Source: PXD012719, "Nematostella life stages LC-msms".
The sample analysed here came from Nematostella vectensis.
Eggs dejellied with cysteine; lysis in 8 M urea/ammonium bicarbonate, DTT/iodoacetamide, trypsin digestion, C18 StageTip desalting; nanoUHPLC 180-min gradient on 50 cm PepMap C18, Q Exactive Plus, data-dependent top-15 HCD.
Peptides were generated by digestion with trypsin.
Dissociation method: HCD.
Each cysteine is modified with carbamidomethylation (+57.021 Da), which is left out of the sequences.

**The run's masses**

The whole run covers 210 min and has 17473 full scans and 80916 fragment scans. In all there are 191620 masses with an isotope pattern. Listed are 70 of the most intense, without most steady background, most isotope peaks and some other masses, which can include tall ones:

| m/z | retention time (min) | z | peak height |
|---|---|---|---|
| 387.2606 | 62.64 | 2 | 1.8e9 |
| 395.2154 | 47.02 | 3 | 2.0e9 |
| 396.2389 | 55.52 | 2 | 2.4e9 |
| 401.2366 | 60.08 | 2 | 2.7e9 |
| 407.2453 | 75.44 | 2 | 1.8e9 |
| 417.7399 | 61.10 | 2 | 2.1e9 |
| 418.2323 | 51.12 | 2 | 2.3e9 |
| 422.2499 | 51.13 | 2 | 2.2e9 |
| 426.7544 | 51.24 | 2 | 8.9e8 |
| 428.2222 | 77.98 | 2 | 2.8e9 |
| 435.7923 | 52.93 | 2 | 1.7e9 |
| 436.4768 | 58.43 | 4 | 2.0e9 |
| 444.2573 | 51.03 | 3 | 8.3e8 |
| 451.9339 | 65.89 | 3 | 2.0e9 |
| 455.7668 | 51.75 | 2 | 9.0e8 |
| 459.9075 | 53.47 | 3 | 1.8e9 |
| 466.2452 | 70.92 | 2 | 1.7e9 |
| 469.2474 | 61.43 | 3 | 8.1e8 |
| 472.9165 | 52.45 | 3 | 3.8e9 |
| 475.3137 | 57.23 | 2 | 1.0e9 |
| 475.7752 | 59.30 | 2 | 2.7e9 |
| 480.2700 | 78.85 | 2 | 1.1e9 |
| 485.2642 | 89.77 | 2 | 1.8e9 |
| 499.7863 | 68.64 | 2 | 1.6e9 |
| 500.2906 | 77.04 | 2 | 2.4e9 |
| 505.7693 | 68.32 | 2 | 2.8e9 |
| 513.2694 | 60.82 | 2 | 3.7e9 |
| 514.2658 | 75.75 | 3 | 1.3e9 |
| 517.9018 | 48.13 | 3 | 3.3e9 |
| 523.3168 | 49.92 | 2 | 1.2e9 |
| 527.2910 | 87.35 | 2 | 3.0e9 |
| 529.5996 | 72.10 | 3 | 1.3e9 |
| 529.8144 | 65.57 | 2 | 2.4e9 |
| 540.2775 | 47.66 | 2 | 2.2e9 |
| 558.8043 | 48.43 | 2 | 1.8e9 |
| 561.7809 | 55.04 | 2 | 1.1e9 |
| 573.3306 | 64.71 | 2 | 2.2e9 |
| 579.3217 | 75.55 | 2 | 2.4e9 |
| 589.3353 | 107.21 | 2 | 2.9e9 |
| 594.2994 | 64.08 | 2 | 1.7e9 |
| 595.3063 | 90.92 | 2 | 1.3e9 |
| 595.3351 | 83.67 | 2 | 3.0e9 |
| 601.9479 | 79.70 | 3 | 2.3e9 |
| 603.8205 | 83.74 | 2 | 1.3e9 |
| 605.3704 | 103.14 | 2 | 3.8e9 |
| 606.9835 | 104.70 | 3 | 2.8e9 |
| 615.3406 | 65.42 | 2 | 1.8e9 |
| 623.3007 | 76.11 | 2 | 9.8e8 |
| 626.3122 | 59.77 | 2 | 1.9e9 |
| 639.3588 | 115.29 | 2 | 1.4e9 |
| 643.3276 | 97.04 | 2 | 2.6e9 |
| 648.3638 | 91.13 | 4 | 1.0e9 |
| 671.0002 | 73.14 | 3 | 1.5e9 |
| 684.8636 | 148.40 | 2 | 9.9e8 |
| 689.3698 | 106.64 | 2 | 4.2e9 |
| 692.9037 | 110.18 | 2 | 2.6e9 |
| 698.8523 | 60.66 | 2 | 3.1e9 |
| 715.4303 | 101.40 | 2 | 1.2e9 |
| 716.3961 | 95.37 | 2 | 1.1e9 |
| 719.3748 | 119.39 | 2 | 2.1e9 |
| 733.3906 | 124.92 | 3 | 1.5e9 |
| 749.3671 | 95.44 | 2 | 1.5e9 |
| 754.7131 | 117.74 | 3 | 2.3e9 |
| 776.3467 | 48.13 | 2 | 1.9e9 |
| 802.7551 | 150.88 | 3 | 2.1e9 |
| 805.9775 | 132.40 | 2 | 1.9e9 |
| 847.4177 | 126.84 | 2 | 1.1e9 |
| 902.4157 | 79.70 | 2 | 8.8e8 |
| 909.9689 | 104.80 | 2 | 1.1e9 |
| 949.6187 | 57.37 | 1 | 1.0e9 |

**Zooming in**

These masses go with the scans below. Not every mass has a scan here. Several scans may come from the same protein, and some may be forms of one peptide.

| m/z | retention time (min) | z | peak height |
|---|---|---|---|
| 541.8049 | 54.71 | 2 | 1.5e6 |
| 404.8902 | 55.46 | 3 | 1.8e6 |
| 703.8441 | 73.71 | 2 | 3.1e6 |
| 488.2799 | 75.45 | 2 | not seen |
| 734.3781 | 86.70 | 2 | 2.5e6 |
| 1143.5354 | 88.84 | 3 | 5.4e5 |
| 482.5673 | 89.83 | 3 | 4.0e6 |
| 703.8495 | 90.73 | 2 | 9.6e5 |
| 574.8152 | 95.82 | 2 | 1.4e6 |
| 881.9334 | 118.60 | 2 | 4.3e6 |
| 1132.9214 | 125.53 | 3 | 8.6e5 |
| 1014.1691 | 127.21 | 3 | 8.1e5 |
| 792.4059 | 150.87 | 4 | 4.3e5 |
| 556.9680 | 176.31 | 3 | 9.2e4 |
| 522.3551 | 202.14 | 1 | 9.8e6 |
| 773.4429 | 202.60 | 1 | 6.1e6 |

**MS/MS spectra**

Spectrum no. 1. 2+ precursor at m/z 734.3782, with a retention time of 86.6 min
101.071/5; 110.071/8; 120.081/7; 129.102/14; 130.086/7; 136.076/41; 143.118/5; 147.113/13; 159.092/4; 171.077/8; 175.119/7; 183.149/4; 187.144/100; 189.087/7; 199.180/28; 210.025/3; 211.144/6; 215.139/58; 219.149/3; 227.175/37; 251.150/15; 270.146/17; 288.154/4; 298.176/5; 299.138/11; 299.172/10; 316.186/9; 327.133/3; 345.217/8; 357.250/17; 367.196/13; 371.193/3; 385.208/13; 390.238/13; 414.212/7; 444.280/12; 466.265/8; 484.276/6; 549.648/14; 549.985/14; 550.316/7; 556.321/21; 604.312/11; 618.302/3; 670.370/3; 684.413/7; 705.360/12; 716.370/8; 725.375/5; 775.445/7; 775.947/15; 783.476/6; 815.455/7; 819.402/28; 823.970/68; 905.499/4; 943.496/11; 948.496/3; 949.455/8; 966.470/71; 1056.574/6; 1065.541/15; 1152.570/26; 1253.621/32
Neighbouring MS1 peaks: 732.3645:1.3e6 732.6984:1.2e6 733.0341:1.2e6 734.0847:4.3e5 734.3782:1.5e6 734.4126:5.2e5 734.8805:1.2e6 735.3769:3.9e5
Fragment assignments: y1 +K 147.113; y3 +PI 357.250; y4 +S 444.280; y5 +C 604.312; y6 +T 705.360; y7 +N 819.402; y8 +F 966.470; y9 +V 1065.541; y10 +S 1152.570; y11 +T 1253.621; b2 +TL 215.139; b3 +T 316.186; y1-H2O 129.102; y1-NH3 130.086; y11-H2O++ 618.302; b3-H2O 298.176; b4-H2O 385.208; b5-H2O 484.276; a2 187.144; parent-H2O++ 725.375; int TS-H2O 171.077; int PI-CO 183.149; int TS 189.087; int PI 211.144; int TSV-H2O 270.146; int TSV 288.154; immonium F 120.081
Leading candidate: TLTSVFNTCSPIK
Match confidence: very high
Close rivals: -
Protein: Lysosomal Pro-X carboxypeptidase (NEMVEDRAFT_v1g120931, A7SJW1)

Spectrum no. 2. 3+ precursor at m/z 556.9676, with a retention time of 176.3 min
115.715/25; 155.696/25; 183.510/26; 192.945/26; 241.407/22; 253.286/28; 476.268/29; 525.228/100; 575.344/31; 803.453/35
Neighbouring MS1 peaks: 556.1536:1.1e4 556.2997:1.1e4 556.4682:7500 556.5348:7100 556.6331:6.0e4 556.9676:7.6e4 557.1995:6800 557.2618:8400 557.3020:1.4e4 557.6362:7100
Fragment assignments: y4 476.268; y5 +V 575.344
Leading candidate: GKIGFFSGNPSVETVK at M+2
Match confidence: low
Close rivals: -
Protein: BRCA1-associated protein (NEMVEDRAFT_v1g136840, A7SXK5), if the peptide is right

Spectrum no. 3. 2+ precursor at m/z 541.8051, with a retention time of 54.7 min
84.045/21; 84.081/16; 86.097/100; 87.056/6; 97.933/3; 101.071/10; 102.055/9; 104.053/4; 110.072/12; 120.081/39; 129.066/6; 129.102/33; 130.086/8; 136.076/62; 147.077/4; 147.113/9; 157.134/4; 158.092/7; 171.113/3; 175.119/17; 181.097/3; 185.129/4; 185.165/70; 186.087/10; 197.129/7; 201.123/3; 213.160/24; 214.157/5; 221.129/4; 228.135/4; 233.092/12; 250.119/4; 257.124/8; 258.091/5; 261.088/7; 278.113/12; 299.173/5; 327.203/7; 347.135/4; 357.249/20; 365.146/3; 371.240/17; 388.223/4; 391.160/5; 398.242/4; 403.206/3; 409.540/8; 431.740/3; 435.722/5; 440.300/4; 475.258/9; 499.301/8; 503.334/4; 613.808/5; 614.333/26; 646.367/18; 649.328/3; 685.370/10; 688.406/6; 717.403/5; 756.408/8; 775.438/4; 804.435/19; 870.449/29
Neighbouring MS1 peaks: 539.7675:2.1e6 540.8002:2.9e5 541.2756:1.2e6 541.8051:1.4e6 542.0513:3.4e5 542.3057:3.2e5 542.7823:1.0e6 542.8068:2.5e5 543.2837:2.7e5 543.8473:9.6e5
Fragment assignments: y1 +K 147.113; y3 +PL 357.249; y5 +PC 614.333; y6 +A 685.370; y7 +A 756.408; y8 +N 870.449; b2 +VI 213.160; b3 +N 327.203; b4 +A 398.242; y1-H2O 129.102; y1-NH3 130.086; a2 185.165; int NAA 257.124; int INA 299.173; immonium K-NH3 84.081; immonium L/I 86.097; immonium N 87.056
Leading candidate: VINAAPCPLK
Match confidence: very high
Close rivals: -
Protein: Uncharacterized protein (NEMVEDRAFT_v1g130842, A7ST97)

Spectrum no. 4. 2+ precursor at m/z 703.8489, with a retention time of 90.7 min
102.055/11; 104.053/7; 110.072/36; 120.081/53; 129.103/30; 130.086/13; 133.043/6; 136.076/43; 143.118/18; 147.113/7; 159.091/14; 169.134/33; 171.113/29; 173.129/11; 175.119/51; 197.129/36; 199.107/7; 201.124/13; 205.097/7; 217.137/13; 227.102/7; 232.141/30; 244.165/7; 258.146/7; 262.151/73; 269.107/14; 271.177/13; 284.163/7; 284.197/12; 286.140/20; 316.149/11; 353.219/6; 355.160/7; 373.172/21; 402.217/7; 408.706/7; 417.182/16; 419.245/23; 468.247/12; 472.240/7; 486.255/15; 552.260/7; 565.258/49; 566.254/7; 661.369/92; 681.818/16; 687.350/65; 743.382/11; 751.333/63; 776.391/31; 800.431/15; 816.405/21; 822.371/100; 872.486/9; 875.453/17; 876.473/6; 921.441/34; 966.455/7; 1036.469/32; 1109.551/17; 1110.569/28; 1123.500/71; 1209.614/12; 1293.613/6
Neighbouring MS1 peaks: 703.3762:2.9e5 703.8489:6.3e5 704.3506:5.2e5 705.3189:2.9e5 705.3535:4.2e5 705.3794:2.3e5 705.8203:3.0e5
Fragment assignments: y1 +R 175.119; y2 +S 262.151; y5 +STD 565.258; y6 +W 751.333; y7 +A 822.371; y8 +V 921.441; y9 +D 1036.469; y10 +S 1123.500; y12 +GI 1293.613; b2 +LG 171.113; b3 +I 284.197; b5 +SD 486.255; b4-H2O 353.219; b5-H2O 468.247; a2 143.118; int GIS 258.146; int DVA 286.140; int ISD 316.149; int GISD 373.172; immonium W 159.091
Leading candidate: LGISDVAWSTDSR
Match confidence: very high
Close rivals: -
Protein: WDR5-like beta-propeller domain-containing protein (NEMVEDRAFT_v1g237480, A7SSL6)

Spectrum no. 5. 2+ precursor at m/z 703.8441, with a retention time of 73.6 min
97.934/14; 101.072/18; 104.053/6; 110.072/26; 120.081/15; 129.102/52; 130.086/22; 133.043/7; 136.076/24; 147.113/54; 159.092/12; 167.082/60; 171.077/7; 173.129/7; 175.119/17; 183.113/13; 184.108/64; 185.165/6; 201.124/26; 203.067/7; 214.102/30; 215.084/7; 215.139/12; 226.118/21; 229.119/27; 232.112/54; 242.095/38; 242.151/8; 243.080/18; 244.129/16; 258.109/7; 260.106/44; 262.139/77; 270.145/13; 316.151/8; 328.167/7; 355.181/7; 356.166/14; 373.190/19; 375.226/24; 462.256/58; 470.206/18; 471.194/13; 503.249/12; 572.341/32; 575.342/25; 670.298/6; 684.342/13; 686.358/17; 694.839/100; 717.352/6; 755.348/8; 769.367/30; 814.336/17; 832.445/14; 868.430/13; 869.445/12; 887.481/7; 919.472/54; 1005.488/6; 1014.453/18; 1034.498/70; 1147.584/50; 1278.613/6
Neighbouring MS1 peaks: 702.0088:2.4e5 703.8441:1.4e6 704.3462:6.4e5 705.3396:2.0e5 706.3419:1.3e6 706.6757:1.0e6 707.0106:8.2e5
Fragment assignments: y1 +K 147.113; y2 +D 262.139; y3 +I 375.226; y4 +S 462.256; y5 +L 575.342; y7 +EQ 832.445; y8 +S 919.472; y9 +D 1034.498; y10 +I 1147.584; y11 +M 1278.613; b2 +QM 260.106; b3 +I 373.190; y1-H2O 129.102; y1-NH3 130.086; y2-H2O 244.129; b2-H2O 242.095; b2-NH3 243.080; b3-H2O 355.181; b3-NH3 356.166; b4-H2O 470.206; b4-NH3 471.194; b7-H2O 814.336; b9-H2O 1014.453; a1 101.072; a2 232.112; parent-H2O++ 694.839; int LS-CO 173.129; int LS-H2O 183.113; int LS 201.124; int DS 203.067; int ID 229.119; int QL 242.151; int EQ 258.109; int IDS 316.151; immonium M 104.053
Leading candidate: QMIDSEQLSIDK
Match confidence: very high
Close rivals: -
Protein: Choline/carnitine acyltransferase domain-containing protein (NEMVEDRAFT_v1g95805, A7RW65)

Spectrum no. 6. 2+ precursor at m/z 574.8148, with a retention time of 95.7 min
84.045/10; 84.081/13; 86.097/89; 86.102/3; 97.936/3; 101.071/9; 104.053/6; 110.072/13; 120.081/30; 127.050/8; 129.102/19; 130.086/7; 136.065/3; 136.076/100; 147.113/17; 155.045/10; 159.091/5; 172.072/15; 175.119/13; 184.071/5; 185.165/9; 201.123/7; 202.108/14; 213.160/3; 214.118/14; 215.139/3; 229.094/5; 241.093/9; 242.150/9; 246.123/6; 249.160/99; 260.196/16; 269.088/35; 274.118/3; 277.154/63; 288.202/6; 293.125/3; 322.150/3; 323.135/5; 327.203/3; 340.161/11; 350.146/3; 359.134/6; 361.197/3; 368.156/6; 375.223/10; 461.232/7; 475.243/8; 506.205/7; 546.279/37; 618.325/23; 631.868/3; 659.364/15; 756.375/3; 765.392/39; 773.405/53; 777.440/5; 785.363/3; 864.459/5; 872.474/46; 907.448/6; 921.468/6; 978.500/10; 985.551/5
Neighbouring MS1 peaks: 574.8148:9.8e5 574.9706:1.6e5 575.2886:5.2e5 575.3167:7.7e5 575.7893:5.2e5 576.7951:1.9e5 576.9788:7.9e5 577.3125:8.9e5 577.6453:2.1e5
Fragment assignments: y1 +R 175.119; y2 +W 361.197; y3 +N 475.243; y4 +A 546.279; y5 +I 659.364; y6 +N 773.405; y7 +V 872.474; y8 +L 985.551; b2 +YL 277.154; y6-NH3 756.375; a2 249.160; int LV-CO 185.165; int LV 213.160; int VN 214.118; int LVN 327.203; immonium L/I 86.097; immonium Y 136.076; immonium W 159.091
Leading candidate: YLVNIANWR
Match confidence: very high
Close rivals: -
Protein: Lysosomal Pro-X carboxypeptidase (NEMVEDRAFT_v1g120931, A7SJW1)

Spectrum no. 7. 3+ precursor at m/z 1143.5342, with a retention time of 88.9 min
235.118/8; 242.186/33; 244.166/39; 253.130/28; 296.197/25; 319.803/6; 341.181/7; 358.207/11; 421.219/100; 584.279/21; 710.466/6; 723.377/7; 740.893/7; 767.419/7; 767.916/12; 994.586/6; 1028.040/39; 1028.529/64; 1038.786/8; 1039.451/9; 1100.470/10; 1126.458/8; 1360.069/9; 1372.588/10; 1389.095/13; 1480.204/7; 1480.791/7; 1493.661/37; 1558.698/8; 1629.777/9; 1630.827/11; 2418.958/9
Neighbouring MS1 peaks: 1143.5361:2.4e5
Fragment assignments: y2 +PK 244.166; y3 +N 358.207; y24++ 1360.069; y27++ +PIG 1493.661; b10 994.586; b14 1480.791; b14++ 740.893; y3-NH3 341.181; b3-H2O 296.197
Leading candidate: VTIKPIGPGMVQQMQSMCHDCSGEGEVINPK at M+1
Match confidence: low
Close rivals: -
Protein: Uncharacterized protein (NEMVEDRAFT_v1g118966, A7SHV1), if the peptide is right

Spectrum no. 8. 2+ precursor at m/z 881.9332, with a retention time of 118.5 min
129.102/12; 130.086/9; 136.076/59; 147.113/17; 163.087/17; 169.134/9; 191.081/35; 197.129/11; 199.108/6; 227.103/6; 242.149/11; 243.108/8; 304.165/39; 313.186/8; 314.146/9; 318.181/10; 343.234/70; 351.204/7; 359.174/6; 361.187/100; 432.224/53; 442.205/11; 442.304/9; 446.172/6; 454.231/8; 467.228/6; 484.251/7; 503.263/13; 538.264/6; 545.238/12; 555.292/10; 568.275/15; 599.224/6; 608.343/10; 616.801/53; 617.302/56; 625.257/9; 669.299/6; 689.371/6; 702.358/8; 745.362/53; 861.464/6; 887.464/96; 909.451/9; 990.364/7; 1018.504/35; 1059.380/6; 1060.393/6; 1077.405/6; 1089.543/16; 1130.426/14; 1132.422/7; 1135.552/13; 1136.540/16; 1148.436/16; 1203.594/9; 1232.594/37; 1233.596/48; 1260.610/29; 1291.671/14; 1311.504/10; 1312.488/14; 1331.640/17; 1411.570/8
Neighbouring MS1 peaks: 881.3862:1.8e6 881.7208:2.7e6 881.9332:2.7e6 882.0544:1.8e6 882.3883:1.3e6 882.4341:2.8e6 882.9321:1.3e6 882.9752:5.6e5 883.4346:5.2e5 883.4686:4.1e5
Fragment assignments: no assignments
Leading candidate: no reliable match

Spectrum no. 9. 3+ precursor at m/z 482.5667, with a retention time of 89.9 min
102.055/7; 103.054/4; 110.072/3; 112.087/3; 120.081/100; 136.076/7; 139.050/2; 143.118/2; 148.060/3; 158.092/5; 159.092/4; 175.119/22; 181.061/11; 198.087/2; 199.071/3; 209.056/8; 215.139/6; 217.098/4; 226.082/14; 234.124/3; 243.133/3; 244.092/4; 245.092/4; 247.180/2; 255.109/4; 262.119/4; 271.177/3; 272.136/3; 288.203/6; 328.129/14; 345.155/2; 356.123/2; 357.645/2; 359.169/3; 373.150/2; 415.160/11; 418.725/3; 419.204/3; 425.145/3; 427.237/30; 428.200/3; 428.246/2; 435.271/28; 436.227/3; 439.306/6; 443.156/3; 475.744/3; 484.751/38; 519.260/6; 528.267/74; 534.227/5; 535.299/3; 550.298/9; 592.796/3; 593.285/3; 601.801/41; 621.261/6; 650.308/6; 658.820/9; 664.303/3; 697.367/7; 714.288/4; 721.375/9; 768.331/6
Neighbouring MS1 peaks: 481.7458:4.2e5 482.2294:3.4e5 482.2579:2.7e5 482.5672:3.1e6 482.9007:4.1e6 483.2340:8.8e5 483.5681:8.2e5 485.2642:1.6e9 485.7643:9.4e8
Fragment assignments: y1 +R 175.119; y2 +I 288.203; y3 +F 435.271; y4 +D 550.298; y5 +F 697.367; y6++ +R 427.237; y7++ +D 484.751; y8++ +S 528.267; y9++ +F 601.801; y10++ +N 658.820; b2 +EN 244.092; y1-NH3 158.092; y2-NH3 271.177; y6-NH3++ 418.725; y7-H2O++ 475.744; y8-H2O++ 519.260; y9-H2O++ 592.796; y9-NH3++ 593.285; y10-NH3++ 650.308; b2-H2O 226.082; b3-H2O 373.150; a1 102.055; int NF-CO 234.124; int NF 262.119; int DR 272.136; int SDR 359.169; int DRF 419.204; int DRFD 534.227; immonium R-NH3 112.087; immonium F 120.081
Leading candidate: ENFSDRFDFIR
Match confidence: very high
Close rivals: -
Protein: Choline/carnitine acyltransferase domain-containing protein (NEMVEDRAFT_v1g95805, A7RW65)

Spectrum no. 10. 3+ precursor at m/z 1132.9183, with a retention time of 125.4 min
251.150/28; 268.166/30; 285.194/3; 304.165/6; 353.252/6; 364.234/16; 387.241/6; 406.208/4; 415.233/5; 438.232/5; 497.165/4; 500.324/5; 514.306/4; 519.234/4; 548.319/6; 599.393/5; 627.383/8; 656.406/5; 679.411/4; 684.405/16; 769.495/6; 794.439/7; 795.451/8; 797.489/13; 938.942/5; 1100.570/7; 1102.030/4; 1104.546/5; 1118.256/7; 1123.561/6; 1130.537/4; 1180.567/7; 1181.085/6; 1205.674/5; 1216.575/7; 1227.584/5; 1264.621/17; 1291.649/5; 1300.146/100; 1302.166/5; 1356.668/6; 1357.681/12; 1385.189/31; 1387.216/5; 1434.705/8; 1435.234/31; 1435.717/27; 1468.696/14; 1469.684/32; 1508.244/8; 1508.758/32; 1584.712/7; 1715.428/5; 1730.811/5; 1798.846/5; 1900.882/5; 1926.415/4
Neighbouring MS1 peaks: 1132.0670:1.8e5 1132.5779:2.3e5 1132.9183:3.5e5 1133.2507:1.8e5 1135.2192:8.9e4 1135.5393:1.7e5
Fragment assignments: no assignments
Leading candidate: unassigned

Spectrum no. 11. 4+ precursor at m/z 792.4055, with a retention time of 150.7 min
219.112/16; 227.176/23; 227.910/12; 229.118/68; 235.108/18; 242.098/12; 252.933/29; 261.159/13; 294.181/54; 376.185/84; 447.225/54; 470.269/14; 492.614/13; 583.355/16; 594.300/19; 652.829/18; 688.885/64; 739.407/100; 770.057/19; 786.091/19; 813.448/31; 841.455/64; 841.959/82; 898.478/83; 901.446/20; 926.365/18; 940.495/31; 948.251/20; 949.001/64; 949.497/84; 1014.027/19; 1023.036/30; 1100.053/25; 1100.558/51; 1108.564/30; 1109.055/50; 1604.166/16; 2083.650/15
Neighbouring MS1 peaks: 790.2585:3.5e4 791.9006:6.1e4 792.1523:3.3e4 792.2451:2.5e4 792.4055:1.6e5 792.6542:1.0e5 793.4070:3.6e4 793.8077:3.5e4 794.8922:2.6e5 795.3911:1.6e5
Fragment assignments: y2 +FK 294.181; y13++ 688.885; y14++ +T 739.407; y16++ +GF 841.455; y17++ +N 898.478; y18++ +T 949.001; y21++ +GDF 1108.564; b2 +DL 229.118; b3 +F 376.185; b4 +A 447.225; b5 +F 594.300; y18-NH3++ 940.495; y19-NH3++ 1014.027; y21-NH3++ 1100.053; int FA 219.112; int LF 261.159; y16++ iso1 841.959; y18++ iso1 949.497; y21-NH3++ iso1 1100.558
Leading candidate: DLFAFQNLGDFTNGFTTAAIRPTGALMFK at M+2
Match confidence: high
Close rivals: -
Protein: alpha-galactosidase (NEMVEDRAFT_v1g220553, A7T0R0)

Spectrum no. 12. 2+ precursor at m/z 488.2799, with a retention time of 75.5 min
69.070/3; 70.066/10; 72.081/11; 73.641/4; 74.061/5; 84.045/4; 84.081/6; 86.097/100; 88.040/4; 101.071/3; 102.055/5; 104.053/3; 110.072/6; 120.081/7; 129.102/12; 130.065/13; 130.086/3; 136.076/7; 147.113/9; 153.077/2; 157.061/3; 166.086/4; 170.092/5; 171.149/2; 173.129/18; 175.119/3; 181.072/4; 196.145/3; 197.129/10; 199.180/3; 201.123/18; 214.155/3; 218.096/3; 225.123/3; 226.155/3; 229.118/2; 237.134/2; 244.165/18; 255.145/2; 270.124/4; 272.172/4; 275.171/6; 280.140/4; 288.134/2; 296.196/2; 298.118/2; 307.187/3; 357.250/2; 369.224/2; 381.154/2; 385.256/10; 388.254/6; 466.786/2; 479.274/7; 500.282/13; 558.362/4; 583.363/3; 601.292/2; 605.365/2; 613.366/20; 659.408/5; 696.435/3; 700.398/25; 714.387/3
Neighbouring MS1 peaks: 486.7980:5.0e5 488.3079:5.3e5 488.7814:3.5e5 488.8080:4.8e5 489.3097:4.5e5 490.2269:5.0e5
Fragment assignments: y1 +K 147.113; y2 +P 244.165; y3 +L 357.250; y5 +TF 605.365; y1-H2O 129.102; y1-NH3 130.086; y2-H2O 226.155; b2-NH3 225.123; b5-H2O 601.292; b6-H2O 714.387; a1 101.071; a2 214.155; parent-H2O++ 479.274; immonium P 70.066; immonium T 74.061; immonium E-H2O 84.045; immonium K-NH3 84.081; immonium L/I 86.097; immonium E 102.055; immonium F 120.081
Leading candidate: QLETFLPK
Match confidence: very high
Close rivals: -
Protein: Uncharacterized protein (NEMVEDRAFT_v1g118966, A7SHV1)

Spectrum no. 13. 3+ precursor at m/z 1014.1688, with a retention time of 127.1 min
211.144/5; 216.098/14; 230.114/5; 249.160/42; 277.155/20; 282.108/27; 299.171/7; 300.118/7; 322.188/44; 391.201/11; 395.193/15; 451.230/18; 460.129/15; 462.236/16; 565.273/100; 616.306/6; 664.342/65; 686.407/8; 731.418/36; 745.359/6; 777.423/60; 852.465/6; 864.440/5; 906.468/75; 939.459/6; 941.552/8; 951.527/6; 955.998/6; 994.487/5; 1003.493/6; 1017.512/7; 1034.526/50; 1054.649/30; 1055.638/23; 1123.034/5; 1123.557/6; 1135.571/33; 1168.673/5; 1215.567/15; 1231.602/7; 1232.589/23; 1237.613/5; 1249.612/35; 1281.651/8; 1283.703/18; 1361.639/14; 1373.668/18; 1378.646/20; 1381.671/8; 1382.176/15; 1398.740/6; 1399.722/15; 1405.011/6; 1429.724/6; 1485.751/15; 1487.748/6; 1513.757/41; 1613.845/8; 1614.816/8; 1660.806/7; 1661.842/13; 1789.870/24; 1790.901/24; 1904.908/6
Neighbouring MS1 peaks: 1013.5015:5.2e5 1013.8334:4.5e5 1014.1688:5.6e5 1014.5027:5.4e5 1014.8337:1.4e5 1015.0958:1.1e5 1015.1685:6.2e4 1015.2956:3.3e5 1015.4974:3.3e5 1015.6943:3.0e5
Fragment assignments: y2 +FR 322.188; y3 +E 451.230; y4 +N 565.273; y5 +V 664.342; y6 +L 777.423; y7 +E 906.468; y8 +Q 1034.526; y9 +T 1135.571; y10 +N 1249.612; y11 +E 1378.646; y20++ 1232.589; y23++ +NAI 1381.671; b2 +YL 277.155; b3 +N 391.201; b4 +A 462.236; b6 +IR 731.418; b8 +PL 941.552; b9 +I 1054.649; b10 +N 1168.673; b11 +D 1283.703; b12 +D 1398.740; b13 +D 1513.757; b15 +FE 1789.870; b21++ 1237.613; y8-NH3 1017.512; y10-H2O 1231.602; y10-H2O++ 616.306; y11-NH3 1361.639; b19-NH3++ 1123.034; a2 249.160; int PL 211.144; int NT 216.098; int TQ 230.114; int LNA 299.171; int NDDD 460.129; y23++ iso1 1382.176
Leading candidate: YLNAIRPLINDDDFENTQELVNEFR at M+2
Match confidence: very high
Close rivals: -
Protein: Choline/carnitine acyltransferase domain-containing protein (NEMVEDRAFT_v1g95805, A7RW65)

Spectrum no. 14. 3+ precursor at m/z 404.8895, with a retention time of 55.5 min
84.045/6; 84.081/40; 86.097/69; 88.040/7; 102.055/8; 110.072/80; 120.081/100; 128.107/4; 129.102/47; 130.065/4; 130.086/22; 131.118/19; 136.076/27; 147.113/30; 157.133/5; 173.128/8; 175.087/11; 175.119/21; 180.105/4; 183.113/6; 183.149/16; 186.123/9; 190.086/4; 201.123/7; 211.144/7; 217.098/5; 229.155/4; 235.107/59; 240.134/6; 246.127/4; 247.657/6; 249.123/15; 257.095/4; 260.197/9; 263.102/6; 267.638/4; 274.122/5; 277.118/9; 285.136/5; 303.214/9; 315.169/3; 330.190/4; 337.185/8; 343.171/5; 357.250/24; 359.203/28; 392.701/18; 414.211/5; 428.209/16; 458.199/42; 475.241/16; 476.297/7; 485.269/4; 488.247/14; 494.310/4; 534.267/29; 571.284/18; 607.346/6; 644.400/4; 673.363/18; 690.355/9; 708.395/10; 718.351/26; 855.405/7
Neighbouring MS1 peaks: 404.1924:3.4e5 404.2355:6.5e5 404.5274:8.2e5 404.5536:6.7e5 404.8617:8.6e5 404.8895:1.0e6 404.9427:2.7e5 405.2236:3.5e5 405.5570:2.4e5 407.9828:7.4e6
Fragment assignments: y1 +K 147.113; y2 +L 260.197; y3 +P 357.250; y4 +H 494.310; y4++ 247.657; b3 +RGE 343.171; b4 +D 458.199; b5 +L 571.284; b6 +F 718.351; b7 +H 855.405; b7++ 428.209; y1-H2O 129.102; y1-NH3 130.086; y4-H2O 476.297; a6 690.355; int PL-CO 183.149; int PL 211.144; int FH 285.136; immonium E-H2O 84.045; immonium K-NH3 84.081; immonium L/I 86.097; immonium D 88.040; immonium E 102.055; immonium H 110.072; immonium F 120.081
Leading candidate: RGEDLFHPLK at M+1
Match confidence: very high
Close rivals: -
Protein: Uncharacterized protein (NEMVEDRAFT_v1g118966, A7SHV1)

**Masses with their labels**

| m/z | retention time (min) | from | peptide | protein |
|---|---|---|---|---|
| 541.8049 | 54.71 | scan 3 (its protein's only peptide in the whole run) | VINAAPCPLK | Uncharacterized protein (A7ST97) (rests on one peptide) |
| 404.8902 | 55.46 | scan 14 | RGEDLFHPLK at M+1 | Uncharacterized protein (A7SHV1) |
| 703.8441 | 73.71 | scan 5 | QMIDSEQLSIDK | Choline/carnitine acyltransferase domain-containing protein (A7RW65) |
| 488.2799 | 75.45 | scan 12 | QLETFLPK | Uncharacterized protein (A7SHV1) |
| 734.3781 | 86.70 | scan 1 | TLTSVFNTCSPIK | Lysosomal Pro-X carboxypeptidase (A7SJW1) |
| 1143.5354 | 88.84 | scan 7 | VTIKPIGPGMVQQMQSMCHDCSGEGEVINPK at M+1 (uncertain) | Uncharacterized protein (A7SHV1), if the peptide is right |
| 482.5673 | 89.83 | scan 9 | ENFSDRFDFIR | Choline/carnitine acyltransferase domain-containing protein (A7RW65) |
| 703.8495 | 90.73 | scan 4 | LGISDVAWSTDSR | WDR5-like beta-propeller domain-containing protein (A7SSL6) |
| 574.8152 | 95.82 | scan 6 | YLVNIANWR | Lysosomal Pro-X carboxypeptidase (A7SJW1) |
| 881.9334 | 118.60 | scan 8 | unlabelled | - |
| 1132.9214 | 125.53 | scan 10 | unlabelled | - |
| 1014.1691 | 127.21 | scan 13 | YLNAIRPLINDDDFENTQELVNEFR at M+2 | Choline/carnitine acyltransferase domain-containing protein (A7RW65) |
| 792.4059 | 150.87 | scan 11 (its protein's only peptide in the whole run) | DLFAFQNLGDFTNGFTTAAIRPTGALMFK at M+2 | alpha-galactosidase (A7T0R0) (rests on one peptide) |
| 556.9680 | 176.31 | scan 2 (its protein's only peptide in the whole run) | GKIGFFSGNPSVETVK at M+2 (uncertain) | BRCA1-associated protein (A7SXK5), if the peptide is right (rests on one peptide) |
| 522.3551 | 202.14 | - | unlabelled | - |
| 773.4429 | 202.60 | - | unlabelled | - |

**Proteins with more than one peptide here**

- Scans 1 and 6: 2 peptides of Lysosomal Pro-X carboxypeptidase (NEMVEDRAFT_v1g120931, A7SJW1). These scans cover residues 16-24 and 200-212 of its 436 residues.
- Scans 5, 9 and 13: 3 peptides of Choline/carnitine acyltransferase domain-containing protein (NEMVEDRAFT_v1g95805, A7RW65). These scans cover residues 22-46, 99-109 and 123-134 of its 605 residues.
- Scans 12 and 14: 2 peptides of Uncharacterized protein (NEMVEDRAFT_v1g118966, A7SHV1). These scans cover residues 108-117 and 346-353 of its 406 residues. Scan 7 may belong here too.